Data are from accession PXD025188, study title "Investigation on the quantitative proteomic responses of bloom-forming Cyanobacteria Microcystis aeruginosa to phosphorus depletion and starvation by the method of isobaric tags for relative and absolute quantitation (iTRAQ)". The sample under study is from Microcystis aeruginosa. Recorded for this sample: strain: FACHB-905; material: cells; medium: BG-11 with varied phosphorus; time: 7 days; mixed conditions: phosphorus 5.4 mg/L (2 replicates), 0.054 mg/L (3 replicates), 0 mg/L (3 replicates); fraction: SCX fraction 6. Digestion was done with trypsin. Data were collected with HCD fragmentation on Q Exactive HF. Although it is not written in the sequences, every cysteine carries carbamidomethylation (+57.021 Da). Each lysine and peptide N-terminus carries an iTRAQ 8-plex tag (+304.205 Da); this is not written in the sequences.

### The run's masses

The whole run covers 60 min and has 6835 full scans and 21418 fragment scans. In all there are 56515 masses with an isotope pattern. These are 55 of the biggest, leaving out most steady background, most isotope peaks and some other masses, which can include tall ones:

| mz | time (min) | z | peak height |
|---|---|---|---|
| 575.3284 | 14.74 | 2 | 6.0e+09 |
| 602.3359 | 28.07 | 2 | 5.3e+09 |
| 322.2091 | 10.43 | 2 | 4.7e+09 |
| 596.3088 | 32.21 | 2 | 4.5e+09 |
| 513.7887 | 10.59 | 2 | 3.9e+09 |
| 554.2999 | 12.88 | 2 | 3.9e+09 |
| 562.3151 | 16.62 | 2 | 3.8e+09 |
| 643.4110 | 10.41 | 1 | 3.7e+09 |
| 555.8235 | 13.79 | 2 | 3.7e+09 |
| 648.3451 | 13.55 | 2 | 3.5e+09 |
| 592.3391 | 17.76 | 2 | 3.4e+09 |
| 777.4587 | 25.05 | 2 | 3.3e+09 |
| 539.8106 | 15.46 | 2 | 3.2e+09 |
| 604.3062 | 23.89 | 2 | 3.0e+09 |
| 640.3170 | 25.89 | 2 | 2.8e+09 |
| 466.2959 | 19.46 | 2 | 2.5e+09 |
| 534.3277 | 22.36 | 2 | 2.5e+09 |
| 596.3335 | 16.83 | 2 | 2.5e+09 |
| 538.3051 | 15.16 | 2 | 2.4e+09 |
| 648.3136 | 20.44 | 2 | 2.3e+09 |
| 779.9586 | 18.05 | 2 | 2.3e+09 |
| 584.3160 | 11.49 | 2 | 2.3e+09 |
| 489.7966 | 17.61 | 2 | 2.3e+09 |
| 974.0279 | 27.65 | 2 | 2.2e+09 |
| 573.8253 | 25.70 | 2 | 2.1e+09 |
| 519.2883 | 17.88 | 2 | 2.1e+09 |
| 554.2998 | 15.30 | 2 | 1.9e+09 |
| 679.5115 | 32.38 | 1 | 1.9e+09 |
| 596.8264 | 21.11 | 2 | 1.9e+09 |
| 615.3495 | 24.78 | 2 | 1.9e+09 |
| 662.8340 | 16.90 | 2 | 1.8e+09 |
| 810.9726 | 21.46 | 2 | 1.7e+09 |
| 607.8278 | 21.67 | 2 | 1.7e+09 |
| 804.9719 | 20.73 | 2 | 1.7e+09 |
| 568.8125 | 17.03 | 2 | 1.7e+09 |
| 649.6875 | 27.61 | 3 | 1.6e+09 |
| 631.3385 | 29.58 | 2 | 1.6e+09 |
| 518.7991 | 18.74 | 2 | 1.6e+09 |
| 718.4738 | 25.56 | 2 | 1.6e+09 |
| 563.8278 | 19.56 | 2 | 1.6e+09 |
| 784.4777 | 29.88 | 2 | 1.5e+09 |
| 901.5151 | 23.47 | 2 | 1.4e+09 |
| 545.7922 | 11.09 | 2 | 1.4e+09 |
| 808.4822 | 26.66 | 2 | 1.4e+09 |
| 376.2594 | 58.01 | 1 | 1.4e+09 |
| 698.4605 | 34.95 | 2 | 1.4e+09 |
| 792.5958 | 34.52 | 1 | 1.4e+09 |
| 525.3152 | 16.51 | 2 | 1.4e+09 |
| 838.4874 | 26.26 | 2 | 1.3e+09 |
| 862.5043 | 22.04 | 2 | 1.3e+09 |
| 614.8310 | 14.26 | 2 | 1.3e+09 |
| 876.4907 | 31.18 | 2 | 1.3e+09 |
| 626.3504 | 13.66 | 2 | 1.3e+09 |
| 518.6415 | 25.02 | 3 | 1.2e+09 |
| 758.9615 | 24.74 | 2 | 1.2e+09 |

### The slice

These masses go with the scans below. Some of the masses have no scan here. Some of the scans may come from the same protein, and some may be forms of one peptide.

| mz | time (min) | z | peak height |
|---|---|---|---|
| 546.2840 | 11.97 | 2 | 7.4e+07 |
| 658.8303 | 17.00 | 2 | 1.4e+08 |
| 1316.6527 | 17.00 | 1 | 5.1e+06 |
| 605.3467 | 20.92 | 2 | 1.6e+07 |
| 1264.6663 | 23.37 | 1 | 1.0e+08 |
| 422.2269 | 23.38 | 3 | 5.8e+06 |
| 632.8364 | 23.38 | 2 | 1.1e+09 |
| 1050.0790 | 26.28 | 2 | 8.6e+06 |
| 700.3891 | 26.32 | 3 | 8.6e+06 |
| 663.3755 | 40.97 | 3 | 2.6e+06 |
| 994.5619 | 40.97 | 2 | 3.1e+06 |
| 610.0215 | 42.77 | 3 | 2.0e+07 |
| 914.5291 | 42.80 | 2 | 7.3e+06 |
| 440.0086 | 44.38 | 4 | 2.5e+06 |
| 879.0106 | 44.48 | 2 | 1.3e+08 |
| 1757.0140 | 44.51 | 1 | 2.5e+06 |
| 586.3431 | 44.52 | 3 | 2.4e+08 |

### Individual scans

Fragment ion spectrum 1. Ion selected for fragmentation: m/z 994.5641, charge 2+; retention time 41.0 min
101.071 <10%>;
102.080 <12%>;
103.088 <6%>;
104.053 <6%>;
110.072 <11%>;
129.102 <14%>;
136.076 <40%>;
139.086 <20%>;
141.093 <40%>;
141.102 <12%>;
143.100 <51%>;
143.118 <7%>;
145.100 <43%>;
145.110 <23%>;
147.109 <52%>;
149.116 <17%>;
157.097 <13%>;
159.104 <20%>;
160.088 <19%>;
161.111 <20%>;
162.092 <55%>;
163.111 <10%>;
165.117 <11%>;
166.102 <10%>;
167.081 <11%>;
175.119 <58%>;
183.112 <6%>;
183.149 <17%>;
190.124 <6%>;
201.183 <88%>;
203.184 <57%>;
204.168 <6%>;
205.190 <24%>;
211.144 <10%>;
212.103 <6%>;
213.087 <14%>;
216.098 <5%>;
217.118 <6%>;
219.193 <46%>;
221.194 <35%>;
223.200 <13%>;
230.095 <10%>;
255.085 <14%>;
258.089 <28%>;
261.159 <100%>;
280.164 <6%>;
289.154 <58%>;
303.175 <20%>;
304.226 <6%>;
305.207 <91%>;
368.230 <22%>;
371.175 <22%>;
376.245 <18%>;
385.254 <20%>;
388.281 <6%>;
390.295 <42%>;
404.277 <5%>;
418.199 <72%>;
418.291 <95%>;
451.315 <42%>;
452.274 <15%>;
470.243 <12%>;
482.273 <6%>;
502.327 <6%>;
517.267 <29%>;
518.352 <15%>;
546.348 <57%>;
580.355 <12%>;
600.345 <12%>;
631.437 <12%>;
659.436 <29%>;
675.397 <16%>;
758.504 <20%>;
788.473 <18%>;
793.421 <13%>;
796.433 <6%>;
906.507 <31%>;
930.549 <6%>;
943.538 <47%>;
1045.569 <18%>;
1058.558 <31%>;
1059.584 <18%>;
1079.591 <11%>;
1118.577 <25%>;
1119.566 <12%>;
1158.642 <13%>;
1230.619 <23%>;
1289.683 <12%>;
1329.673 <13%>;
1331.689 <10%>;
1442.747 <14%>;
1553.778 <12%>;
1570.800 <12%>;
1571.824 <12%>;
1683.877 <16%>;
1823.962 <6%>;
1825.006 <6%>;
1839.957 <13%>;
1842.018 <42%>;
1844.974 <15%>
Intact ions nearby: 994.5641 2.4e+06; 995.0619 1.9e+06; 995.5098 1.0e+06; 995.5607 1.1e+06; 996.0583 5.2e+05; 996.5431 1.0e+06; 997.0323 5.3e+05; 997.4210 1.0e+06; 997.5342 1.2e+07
Leading candidate: IQLVGDDLMVTNPIR
Estimated confidence: 90%
Peak identities: 101.071 -> imm(Q); 104.053 -> imm(M); 175.119 -> y1; 368.230 -> y3-NH3; 385.254 -> y3; 390.295 -> a1; 418.291 -> b1; 482.273 -> y4-NH3; 518.352 -> a2; 546.348 -> b2; 600.345 -> y5; 631.437 -> a3; 659.436 -> b3; 758.504 -> b4; 930.549 -> b6; 943.538 -> y8; 1045.569 -> b7; 1058.558 -> y9; 1158.642 -> b8; 1230.619 -> y11; 1289.683 -> b9; 1329.673 -> y12; 1442.747 -> y13; 1553.778 -> y14-NH3; 1570.800 -> y14; 1683.877 -> b13-NH3

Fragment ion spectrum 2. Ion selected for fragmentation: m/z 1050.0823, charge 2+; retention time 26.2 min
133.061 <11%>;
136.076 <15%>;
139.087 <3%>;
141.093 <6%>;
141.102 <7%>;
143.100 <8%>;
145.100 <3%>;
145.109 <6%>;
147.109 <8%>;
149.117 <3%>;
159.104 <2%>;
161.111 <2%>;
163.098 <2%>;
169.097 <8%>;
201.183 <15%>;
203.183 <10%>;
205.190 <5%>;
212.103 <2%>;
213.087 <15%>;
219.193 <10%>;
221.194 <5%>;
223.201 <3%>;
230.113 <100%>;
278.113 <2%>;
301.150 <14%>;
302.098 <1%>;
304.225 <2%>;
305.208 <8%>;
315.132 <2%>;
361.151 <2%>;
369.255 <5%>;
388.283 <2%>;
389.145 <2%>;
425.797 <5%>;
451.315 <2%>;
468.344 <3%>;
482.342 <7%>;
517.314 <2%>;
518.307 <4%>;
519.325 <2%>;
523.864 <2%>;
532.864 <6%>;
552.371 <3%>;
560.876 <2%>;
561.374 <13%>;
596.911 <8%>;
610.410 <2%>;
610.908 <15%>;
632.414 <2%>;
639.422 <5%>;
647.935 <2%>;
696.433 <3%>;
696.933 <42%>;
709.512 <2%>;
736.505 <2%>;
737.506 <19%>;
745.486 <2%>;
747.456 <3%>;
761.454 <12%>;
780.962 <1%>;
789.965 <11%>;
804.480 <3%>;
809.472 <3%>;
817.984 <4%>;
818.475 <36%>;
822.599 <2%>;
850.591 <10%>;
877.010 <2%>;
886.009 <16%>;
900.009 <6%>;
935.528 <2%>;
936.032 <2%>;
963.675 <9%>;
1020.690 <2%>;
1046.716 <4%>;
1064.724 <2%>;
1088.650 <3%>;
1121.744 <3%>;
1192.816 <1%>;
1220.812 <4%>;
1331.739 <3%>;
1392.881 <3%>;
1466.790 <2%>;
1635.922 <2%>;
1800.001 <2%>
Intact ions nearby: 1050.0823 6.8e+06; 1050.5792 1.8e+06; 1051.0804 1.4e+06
Leading candidate: KLLTGVGDEGGYAPN
Estimated confidence: 99%
Peak identities: 133.061 -> y1; 136.076 -> imm(Y); 141.102 -> internal AP-CO; 169.097 -> internal AP; 212.103 -> y2-H2O; 213.087 -> y2-NH3; 230.113 -> y2; 278.113 -> internal GGY; 301.150 -> y3; 302.098 -> internal GDE; 639.422 -> b7^2; 696.933 -> b8^2; 709.512 -> a1; 737.506 -> b1; 761.454 -> b9^2; 780.962 -> b10-H2O^2; 789.965 -> b10^2; 809.472 -> b11-H2O^2; 818.475 -> b11^2; 822.599 -> a2; 850.591 -> b2; 900.009 -> b12^2; 935.528 -> b13^2; 936.032 -> b13^2 M+1; 963.675 -> b3; 1046.716 -> b4-H2O; 1064.724 -> b4; 1121.744 -> b5; 1192.816 -> a6; 1220.812 -> b6

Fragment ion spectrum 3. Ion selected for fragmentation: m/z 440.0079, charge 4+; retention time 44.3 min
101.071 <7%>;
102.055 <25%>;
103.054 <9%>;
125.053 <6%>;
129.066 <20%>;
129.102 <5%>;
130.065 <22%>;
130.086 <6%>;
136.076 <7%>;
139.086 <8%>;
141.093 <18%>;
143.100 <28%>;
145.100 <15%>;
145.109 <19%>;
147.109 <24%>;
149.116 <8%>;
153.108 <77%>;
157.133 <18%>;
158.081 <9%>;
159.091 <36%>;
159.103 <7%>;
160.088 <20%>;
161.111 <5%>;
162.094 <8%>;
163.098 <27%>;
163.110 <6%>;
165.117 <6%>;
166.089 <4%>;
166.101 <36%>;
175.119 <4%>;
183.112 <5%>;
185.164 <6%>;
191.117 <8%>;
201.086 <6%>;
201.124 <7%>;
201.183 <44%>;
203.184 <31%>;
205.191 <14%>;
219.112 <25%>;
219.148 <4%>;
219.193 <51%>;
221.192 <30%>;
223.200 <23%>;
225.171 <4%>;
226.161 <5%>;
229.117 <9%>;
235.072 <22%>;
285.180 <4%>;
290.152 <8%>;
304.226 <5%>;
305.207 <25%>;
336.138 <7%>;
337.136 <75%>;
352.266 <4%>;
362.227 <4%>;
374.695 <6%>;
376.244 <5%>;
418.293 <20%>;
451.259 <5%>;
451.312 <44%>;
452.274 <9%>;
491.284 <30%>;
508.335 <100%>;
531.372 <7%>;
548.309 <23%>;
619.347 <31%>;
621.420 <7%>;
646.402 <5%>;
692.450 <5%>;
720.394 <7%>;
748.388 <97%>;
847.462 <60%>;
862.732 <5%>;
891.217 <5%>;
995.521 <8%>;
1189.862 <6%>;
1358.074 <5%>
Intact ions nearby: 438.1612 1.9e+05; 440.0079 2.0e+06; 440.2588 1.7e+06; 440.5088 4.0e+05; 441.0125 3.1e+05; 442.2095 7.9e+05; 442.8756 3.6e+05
Leading candidate: WGAEVFAALGK
Estimated confidence: 99%
Peak identities: 102.055 -> imm(E); 159.091 -> imm(W); 226.161 -> y1^2; 451.312 -> y1; 491.284 -> b1; 508.335 -> y2; 548.309 -> b2; 619.347 -> b3; 621.420 -> y3; 692.450 -> y4; 720.394 -> a4; 748.388 -> b4; 847.462 -> b5

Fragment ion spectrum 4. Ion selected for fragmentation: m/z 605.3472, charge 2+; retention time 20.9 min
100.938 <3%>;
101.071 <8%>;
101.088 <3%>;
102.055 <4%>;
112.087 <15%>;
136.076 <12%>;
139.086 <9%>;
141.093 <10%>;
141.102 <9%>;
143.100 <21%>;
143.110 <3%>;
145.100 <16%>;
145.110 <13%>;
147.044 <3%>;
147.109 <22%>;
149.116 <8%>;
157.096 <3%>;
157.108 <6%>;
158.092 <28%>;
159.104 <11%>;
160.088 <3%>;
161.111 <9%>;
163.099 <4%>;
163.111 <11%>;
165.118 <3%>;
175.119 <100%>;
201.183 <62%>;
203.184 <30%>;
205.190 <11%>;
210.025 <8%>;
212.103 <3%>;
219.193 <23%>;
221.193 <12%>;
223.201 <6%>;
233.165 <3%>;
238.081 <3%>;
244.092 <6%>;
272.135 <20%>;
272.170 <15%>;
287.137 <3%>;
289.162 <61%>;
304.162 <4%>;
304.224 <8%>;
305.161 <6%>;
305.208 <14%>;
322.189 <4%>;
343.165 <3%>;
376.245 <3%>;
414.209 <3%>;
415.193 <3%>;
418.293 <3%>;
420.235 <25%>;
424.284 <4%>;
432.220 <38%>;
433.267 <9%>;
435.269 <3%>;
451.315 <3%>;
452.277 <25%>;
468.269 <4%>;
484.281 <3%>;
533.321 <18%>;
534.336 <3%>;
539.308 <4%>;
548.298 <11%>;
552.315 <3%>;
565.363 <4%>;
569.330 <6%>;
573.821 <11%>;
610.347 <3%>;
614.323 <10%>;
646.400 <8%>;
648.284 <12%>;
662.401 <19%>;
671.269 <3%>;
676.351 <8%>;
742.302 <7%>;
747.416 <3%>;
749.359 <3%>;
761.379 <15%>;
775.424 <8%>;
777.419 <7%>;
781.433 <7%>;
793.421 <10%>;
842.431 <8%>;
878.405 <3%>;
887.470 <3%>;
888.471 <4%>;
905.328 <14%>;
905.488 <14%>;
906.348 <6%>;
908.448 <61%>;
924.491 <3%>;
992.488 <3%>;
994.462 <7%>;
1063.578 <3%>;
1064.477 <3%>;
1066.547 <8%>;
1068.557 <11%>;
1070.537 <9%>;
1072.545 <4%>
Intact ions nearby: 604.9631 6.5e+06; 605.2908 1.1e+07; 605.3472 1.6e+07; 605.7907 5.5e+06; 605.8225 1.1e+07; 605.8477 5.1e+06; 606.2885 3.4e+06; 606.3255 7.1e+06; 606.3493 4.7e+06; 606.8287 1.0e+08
Leading candidate: QDQVIFR
Estimated confidence: 99%
Peak identities: 101.071 -> imm(Q); 112.087 -> imm(R-NH3); 157.108 -> y1-H2O; 158.092 -> y1-NH3; 175.119 -> y1; 305.161 -> y2-NH3; 322.189 -> y2; 433.267 -> b1; 435.269 -> y3; 534.336 -> y4; 548.298 -> b2; 662.401 -> y5; 676.351 -> b3; 775.424 -> b4; 777.419 -> y6

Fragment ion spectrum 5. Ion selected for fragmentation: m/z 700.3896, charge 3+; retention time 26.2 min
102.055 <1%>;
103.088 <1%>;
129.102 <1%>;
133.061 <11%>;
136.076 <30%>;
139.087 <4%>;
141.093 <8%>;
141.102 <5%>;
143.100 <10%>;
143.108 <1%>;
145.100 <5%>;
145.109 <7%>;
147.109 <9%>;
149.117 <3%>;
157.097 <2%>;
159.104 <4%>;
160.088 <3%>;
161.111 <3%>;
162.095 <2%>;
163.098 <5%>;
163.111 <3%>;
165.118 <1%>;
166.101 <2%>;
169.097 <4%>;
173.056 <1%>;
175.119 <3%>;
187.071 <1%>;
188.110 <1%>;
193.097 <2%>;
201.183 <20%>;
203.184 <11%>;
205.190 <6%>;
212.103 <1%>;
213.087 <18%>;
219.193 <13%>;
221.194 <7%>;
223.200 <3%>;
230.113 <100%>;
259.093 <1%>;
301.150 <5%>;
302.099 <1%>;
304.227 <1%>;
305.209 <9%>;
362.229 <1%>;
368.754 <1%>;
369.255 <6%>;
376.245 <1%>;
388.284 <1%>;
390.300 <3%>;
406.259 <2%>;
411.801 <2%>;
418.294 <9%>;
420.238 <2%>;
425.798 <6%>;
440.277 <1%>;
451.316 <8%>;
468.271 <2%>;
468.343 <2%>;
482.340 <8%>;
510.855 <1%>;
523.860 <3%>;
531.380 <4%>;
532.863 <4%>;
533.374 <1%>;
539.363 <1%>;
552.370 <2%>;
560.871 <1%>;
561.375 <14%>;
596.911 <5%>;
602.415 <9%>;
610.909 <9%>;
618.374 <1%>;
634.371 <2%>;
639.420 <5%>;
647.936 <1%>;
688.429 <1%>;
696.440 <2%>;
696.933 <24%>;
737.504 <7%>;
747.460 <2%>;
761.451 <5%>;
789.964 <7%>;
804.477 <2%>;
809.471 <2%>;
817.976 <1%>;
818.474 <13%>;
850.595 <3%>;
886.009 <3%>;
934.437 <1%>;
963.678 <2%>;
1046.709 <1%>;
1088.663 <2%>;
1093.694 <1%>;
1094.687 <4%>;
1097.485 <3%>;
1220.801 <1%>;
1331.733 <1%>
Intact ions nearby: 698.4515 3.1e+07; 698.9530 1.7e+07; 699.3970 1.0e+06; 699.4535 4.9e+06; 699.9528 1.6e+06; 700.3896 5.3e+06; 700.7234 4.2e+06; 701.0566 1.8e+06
Same neutral mass as scan 2, in a different charge state and at about the same time. Shared peaks include scan 2's b7^2, b8^2, b9^2, b10^2, b11^2, y1, y2 and y3.
Leading candidate: KLLTGVGDEGGYAPN
Estimated confidence: 99%
Peak identities: 102.055 -> imm(E); 129.102 -> internal GV-CO; 133.061 -> y1; 136.076 -> imm(Y); 141.102 -> internal AP-CO; 157.097 -> internal GV; 169.097 -> internal AP; 173.056 -> internal GD; 187.071 -> internal EG; 212.103 -> y2-H2O; 213.087 -> y2-NH3; 230.113 -> y2; 301.150 -> y3; 302.099 -> internal GDE; 305.209 -> intact tag; 369.255 -> b1^2; 425.798 -> b2^2; 482.340 -> b3^2; 523.860 -> b4-H2O^2; 532.863 -> b4^2; 552.370 -> b5-H2O^2; 561.375 -> b5^2; 610.909 -> b6^2; 639.420 -> b7^2; 688.429 -> b8-NH3^2; 696.933 -> b8^2; 737.504 -> b1; 761.451 -> b9^2; 789.964 -> b10^2; 809.471 -> b11-H2O^2; 818.474 -> b11^2; 850.595 -> b2; 963.678 -> b3; 1046.709 -> b4-H2O; 1220.801 -> b6

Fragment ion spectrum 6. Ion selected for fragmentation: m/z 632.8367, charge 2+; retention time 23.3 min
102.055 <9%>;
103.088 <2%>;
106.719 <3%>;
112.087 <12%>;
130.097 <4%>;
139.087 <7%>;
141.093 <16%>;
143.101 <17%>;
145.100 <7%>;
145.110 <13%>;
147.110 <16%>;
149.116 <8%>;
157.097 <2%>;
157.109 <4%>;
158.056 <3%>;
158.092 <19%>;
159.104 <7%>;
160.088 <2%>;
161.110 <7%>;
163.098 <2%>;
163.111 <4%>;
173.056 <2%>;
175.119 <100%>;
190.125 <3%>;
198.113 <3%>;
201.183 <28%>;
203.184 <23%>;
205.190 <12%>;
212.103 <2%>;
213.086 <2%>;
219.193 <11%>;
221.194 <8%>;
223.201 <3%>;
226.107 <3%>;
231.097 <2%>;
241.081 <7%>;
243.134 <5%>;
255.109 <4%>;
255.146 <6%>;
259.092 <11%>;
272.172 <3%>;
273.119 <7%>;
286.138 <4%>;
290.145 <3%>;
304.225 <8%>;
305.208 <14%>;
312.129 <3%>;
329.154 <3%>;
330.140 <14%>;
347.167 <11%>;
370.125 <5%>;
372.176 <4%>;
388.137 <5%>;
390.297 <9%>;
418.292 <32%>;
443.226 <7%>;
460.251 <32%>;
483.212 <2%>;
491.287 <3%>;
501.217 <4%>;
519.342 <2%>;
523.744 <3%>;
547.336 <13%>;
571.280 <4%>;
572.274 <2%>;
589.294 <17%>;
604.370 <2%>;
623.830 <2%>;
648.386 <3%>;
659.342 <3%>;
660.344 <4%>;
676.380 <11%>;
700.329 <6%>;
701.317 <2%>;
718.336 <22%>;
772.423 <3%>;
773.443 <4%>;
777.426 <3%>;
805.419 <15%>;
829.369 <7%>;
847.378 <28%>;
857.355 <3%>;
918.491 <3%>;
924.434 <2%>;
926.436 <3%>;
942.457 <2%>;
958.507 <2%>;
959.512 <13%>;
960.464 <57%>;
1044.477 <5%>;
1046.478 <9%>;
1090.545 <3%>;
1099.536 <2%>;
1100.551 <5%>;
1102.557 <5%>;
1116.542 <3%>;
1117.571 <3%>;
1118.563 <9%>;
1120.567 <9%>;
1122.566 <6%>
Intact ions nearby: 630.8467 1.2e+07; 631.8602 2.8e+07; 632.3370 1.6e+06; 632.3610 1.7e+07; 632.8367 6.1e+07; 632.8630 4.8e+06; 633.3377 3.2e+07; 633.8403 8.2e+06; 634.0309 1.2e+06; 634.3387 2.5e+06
Leading candidate: IEEELGDR
Estimated confidence: 99%
Peak identities: 102.055 -> imm(E); 112.087 -> imm(R-NH3); 157.109 -> y1-H2O; 158.092 -> y1-NH3; 173.056 -> internal GD; 175.119 -> y1; 231.097 -> internal EE-CO; 241.081 -> internal EE-H2O; 243.134 -> internal EL; 259.092 -> internal EE; 273.119 -> y2-NH3; 286.138 -> internal LGD; 290.145 -> y2; 329.154 -> y3-H2O; 330.140 -> y3-NH3; 347.167 -> y3; 370.125 -> internal EEE-H2O; 372.176 -> internal EEL; 388.137 -> internal EEE; 390.297 -> a1; 418.292 -> b1; 443.226 -> y4-NH3; 460.251 -> y4; 501.217 -> internal EEEL; 519.342 -> a2; 547.336 -> b2; 571.280 -> y5-H2O; 572.274 -> y5-NH3; 589.294 -> y5; 623.830 -> prec-H2O^2; 648.386 -> a3; 676.380 -> b3; 700.329 -> y6-H2O; 701.317 -> y6-NH3; 718.336 -> y6; 777.426 -> a4; 805.419 -> b4; 829.369 -> y7-H2O; 847.378 -> y7; 1090.545 -> b7

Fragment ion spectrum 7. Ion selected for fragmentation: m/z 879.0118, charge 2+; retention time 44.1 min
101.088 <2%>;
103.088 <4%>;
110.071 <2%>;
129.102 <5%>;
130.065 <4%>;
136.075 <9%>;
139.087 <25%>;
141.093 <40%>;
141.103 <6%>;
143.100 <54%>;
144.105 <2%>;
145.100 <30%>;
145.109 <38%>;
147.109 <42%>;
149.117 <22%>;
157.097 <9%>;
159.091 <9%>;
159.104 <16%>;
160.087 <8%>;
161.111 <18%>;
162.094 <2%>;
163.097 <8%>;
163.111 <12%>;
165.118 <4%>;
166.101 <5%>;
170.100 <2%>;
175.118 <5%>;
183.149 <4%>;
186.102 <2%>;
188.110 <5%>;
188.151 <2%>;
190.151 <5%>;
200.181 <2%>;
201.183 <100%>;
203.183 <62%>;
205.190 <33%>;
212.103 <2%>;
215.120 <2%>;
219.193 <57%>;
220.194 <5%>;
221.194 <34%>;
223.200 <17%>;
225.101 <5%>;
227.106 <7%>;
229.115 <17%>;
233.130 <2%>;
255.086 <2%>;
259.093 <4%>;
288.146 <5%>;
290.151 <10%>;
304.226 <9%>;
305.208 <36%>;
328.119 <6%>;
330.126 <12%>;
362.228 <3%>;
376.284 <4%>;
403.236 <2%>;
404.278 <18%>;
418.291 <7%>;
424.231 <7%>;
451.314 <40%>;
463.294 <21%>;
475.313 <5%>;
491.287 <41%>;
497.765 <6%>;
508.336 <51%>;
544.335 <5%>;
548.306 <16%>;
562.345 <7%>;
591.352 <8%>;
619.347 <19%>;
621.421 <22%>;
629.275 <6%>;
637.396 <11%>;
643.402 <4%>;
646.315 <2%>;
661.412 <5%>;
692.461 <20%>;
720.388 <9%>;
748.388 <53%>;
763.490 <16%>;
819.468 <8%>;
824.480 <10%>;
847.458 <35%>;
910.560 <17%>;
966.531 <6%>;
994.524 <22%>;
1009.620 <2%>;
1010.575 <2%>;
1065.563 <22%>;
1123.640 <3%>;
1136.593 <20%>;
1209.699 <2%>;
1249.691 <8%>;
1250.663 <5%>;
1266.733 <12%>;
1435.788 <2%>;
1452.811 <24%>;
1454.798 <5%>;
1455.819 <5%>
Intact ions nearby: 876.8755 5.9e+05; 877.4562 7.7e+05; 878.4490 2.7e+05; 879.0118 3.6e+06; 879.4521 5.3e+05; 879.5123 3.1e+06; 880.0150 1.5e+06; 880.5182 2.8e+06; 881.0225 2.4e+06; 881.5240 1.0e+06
Same neutral mass as scan 3, at another charge and at about the same time. Shared peaks include scan 3's b2, b3, b4, b5, y1, y2, y3 and y4.
Leading candidate: WGAEVFAALGK
Estimated confidence: 99%
Peak identities: 159.091 -> imm(W); 305.208 -> intact tag; 451.314 -> y1; 463.294 -> a1; 491.287 -> b1; 508.336 -> y2; 548.306 -> b2; 591.352 -> a3; 619.347 -> b3; 621.421 -> y3; 692.461 -> y4; 720.388 -> a4; 748.388 -> b4; 763.490 -> y5; 847.458 -> b5; 910.560 -> y6; 966.531 -> a6; 994.524 -> b6; 1009.620 -> y7; 1065.563 -> b7; 1136.593 -> b8; 1209.699 -> y9; 1249.691 -> b9; 1266.733 -> y10

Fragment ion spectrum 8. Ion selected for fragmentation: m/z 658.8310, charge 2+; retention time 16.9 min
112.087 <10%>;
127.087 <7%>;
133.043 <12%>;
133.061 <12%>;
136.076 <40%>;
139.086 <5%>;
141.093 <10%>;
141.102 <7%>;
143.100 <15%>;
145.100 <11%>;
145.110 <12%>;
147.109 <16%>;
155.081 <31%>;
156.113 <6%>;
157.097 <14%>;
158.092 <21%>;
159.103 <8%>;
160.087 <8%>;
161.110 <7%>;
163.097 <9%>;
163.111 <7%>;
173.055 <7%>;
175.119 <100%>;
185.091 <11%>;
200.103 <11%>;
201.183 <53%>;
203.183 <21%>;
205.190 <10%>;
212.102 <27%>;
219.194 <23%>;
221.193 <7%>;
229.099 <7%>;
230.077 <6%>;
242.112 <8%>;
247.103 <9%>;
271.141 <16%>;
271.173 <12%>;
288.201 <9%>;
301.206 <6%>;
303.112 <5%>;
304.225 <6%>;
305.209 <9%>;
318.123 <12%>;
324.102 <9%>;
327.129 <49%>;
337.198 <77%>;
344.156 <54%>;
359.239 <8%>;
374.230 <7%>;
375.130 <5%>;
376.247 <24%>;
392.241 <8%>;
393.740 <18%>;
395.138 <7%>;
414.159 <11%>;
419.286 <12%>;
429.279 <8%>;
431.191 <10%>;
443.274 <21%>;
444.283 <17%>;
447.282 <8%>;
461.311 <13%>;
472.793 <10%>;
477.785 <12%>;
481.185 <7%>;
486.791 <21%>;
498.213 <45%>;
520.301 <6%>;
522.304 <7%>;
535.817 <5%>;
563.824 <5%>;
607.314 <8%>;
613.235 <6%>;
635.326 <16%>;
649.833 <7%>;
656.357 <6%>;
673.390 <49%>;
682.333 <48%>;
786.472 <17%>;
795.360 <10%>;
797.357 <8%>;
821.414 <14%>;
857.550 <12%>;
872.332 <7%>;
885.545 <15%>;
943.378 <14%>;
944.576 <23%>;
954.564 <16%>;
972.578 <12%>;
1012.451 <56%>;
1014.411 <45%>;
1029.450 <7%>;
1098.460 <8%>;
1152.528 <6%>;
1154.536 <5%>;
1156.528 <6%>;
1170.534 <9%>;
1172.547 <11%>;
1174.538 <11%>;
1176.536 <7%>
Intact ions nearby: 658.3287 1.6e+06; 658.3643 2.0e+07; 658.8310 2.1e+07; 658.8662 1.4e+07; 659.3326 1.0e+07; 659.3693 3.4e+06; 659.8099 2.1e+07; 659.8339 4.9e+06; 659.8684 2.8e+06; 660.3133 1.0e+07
Leading candidate: SQDCYALR
Estimated confidence: 99%
Peak identities: 112.087 -> imm(R-NH3); 133.043 -> imm(C(cam)); 136.076 -> imm(Y); 158.092 -> y1-NH3; 175.119 -> y1; 271.173 -> y2-NH3; 288.201 -> y2; 305.209 -> intact tag; 359.239 -> y3; 392.241 -> b1; 395.138 -> internal CYA; 520.301 -> b2; 522.304 -> y4; 635.326 -> b3; 649.833 -> prec-H2O^2; 682.333 -> y5; 795.360 -> b4; 797.357 -> y6; 1029.450 -> b6

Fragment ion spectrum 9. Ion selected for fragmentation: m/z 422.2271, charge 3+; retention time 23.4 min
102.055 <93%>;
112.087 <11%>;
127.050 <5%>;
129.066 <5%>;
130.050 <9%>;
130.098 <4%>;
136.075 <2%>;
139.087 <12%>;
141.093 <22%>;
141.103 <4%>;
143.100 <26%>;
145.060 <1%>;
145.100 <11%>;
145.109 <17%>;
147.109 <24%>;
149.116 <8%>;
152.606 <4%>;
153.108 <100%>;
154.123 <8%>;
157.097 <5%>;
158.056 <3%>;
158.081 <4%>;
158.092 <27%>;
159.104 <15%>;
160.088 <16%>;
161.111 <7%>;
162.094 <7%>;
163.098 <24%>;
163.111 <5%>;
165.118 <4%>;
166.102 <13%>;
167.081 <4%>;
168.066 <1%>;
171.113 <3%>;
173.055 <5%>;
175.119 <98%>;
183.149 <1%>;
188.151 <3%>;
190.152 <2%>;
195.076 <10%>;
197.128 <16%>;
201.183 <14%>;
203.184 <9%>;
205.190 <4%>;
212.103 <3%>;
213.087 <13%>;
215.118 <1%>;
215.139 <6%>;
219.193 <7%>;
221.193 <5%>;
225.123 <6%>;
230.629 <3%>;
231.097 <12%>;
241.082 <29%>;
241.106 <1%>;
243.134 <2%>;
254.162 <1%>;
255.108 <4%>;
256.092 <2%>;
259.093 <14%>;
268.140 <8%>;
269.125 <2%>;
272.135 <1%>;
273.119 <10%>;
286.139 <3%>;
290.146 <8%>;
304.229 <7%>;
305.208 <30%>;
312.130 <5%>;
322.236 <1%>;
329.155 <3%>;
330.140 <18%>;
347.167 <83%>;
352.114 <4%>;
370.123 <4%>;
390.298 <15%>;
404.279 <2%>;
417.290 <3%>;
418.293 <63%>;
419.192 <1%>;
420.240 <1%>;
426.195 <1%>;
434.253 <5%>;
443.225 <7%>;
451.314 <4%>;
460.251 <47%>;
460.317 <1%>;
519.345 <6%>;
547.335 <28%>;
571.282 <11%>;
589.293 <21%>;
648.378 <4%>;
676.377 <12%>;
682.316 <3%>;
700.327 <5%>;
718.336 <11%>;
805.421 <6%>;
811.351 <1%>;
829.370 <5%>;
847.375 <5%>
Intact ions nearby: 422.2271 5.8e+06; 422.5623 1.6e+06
Same neutral mass as scan 6, at another charge and at about the same time. Shared peaks include that scan's b4, y1, y2, y3, y4, y5, y6 and y7.
Leading candidate: IEEELGDR
Estimated confidence: 99%
Peak identities: 102.055 -> imm(E); 112.087 -> imm(R-NH3); 145.060 -> internal GD-CO; 158.092 -> y1-NH3; 171.113 -> internal LG; 173.055 -> internal GD; 175.119 -> y1; 215.139 -> internal EL-CO; 225.123 -> internal EL-H2O; 230.629 -> y4^2; 231.097 -> internal EE-CO; 241.082 -> internal EE-H2O; 243.134 -> internal EL; 259.093 -> internal EE; 272.135 -> y2-H2O; 273.119 -> y2-NH3; 286.139 -> internal LGD; 290.146 -> y2; 329.155 -> y3-H2O; 330.140 -> y3-NH3; 347.167 -> y3; 390.298 -> a1; 418.293 -> b1; 443.225 -> y4-NH3; 460.251 -> y4; 519.345 -> a2; 547.335 -> b2; 571.282 -> y5-H2O; 589.293 -> y5; 648.378 -> a3; 676.377 -> b3; 700.327 -> y6-H2O; 718.336 -> y6; 805.421 -> b4; 829.370 -> y7-H2O; 847.375 -> y7

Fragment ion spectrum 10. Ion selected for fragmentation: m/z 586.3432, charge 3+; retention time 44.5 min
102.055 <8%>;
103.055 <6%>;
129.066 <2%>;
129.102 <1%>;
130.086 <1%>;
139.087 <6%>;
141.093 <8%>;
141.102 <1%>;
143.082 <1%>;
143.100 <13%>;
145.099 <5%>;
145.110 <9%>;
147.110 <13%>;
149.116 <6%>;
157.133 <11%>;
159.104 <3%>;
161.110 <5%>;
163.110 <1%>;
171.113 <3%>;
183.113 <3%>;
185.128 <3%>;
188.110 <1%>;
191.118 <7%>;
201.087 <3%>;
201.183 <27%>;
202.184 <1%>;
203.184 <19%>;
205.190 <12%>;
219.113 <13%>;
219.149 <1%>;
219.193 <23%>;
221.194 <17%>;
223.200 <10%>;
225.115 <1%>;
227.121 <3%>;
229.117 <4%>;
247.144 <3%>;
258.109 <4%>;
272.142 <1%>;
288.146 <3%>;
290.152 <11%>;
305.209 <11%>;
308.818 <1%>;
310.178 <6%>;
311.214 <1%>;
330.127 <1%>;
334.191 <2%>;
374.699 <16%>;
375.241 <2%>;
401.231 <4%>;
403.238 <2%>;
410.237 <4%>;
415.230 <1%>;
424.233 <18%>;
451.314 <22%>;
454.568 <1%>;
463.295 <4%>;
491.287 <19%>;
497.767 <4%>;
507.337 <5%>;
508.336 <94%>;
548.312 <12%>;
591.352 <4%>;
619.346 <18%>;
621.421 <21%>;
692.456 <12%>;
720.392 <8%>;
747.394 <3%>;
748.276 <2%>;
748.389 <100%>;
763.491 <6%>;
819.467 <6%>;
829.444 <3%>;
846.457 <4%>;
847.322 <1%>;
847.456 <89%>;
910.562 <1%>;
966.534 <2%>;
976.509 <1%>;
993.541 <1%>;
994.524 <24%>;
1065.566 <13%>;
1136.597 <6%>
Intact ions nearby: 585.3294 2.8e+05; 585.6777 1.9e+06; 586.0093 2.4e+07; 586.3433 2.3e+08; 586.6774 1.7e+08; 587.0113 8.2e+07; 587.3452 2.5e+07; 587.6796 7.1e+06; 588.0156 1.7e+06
Same neutral mass as scan 7, at another charge and at about the same time. Recurring here: scan 7's b7, b8, y1, y2, y3, y4, y5 and y6.
Leading candidate: WGAEVFAALGK
Estimated confidence: 99%
Peak identities: 102.055 -> imm(E); 129.066 -> internal GA; 143.082 -> internal AA; 157.133 -> internal AL-CO; 171.113 -> internal LG; 185.128 -> internal AL; 191.118 -> internal FA-CO; 201.087 -> internal AE; 219.113 -> internal FA; 219.149 -> internal VF-CO; 229.117 -> internal EV; 247.144 -> internal VF; 258.109 -> internal GAE; 305.209 -> intact tag; 311.214 -> y3^2; 451.314 -> y1; 463.295 -> a1; 491.287 -> b1; 508.336 -> y2; 548.312 -> b2; 591.352 -> a3; 619.346 -> b3; 621.421 -> y3; 692.456 -> y4; 720.392 -> a4; 748.389 -> b4; 763.491 -> y5; 819.467 -> a5; 829.444 -> b5-H2O; 847.456 -> b5; 910.562 -> y6; 966.534 -> a6; 976.509 -> b6-H2O; 994.524 -> b6; 1065.566 -> b7; 1136.597 -> b8

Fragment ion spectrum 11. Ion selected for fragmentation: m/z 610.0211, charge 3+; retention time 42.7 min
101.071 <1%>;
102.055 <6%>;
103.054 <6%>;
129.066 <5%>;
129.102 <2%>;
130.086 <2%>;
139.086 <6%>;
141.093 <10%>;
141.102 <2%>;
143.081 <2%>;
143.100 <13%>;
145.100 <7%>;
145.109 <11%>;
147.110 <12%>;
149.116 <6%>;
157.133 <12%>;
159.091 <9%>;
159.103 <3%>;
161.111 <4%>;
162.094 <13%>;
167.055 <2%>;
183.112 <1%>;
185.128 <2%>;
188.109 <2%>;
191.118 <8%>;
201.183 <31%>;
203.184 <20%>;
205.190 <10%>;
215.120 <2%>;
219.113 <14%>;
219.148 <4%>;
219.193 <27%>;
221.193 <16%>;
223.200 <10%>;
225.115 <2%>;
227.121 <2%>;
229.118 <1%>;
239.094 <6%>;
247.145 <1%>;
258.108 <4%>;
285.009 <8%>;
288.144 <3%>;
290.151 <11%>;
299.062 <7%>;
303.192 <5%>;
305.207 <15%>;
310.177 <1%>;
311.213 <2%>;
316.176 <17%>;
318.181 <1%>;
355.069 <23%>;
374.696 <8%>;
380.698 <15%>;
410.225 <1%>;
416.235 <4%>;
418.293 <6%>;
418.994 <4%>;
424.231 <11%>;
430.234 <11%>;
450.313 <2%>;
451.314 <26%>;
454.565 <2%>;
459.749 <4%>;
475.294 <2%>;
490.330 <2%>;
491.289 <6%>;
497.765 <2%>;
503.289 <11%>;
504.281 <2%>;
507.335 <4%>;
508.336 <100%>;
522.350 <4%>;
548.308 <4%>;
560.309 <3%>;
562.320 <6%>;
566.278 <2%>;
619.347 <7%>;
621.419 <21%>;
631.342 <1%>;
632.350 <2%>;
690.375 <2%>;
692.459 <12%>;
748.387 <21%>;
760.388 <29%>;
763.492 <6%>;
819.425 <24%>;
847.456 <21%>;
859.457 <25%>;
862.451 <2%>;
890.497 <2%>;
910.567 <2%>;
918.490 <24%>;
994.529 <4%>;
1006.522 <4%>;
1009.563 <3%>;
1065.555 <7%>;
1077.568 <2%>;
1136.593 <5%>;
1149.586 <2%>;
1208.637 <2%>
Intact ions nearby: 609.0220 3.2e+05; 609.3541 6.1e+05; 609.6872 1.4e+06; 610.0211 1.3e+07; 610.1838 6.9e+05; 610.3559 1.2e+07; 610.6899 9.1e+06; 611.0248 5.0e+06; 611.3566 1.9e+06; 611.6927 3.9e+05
Relative to scan 7, this peptide measures about 71.03 Da heavier. Recurring here: scan 7's b1, b2, b3, b4, b5, b6, b7 and b8. Shifted by that mass: scan 7's y1 to 522.350 (y2 here), y3 to 692.459 (y4 here), y4 to 763.492 (y5 here).
Leading candidate: WGAEVFAALGKA
Estimated confidence: 90%
Peak identities: 102.055 -> imm(E); 159.091 -> imm(W); 491.289 -> b1; 522.350 -> y2; 548.308 -> b2; 619.347 -> b3; 692.459 -> y4; 748.387 -> b4; 763.492 -> y5; 847.456 -> b5; 994.529 -> b6; 1065.555 -> b7; 1136.593 -> b8

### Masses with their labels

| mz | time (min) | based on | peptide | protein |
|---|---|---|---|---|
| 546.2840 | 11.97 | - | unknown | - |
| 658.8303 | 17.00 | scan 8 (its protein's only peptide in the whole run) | SQDCYALR | lexA (rests on one peptide) |
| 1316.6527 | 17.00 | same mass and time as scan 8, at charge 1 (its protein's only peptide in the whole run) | SQDCYALR | lexA (rests on one peptide) |
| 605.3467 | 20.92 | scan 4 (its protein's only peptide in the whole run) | QDQVIFR | accC (rests on one peptide) |
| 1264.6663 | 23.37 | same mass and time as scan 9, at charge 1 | IEEELGDR | eno |
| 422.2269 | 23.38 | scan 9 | IEEELGDR | eno |
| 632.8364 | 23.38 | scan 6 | IEEELGDR | eno |
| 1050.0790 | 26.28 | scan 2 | KLLTGVGDEGGYAPN | eno |
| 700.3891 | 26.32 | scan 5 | KLLTGVGDEGGYAPN | eno |
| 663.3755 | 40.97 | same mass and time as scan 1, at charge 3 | IQLVGDDLMVTNPIR | eno |
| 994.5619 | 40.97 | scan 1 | IQLVGDDLMVTNPIR | eno |
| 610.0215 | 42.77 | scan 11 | WGAEVFAALGKA | eno |
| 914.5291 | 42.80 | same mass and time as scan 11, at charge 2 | WGAEVFAALGKA | eno |
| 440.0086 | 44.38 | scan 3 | WGAEVFAALGK | eno |
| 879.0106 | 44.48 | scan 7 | WGAEVFAALGK | eno |
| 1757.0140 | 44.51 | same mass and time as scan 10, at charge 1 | WGAEVFAALGK | eno |
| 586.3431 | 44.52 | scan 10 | WGAEVFAALGK | eno |

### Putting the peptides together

- Scans 1, 2, 3, 5, 6, 7, 9, 10 and 11: 5 peptides of Enolase (eno, B0JMP6). These scans cover residues 186-197, 202-216, 310-324 and 410-417 of its 432 residues.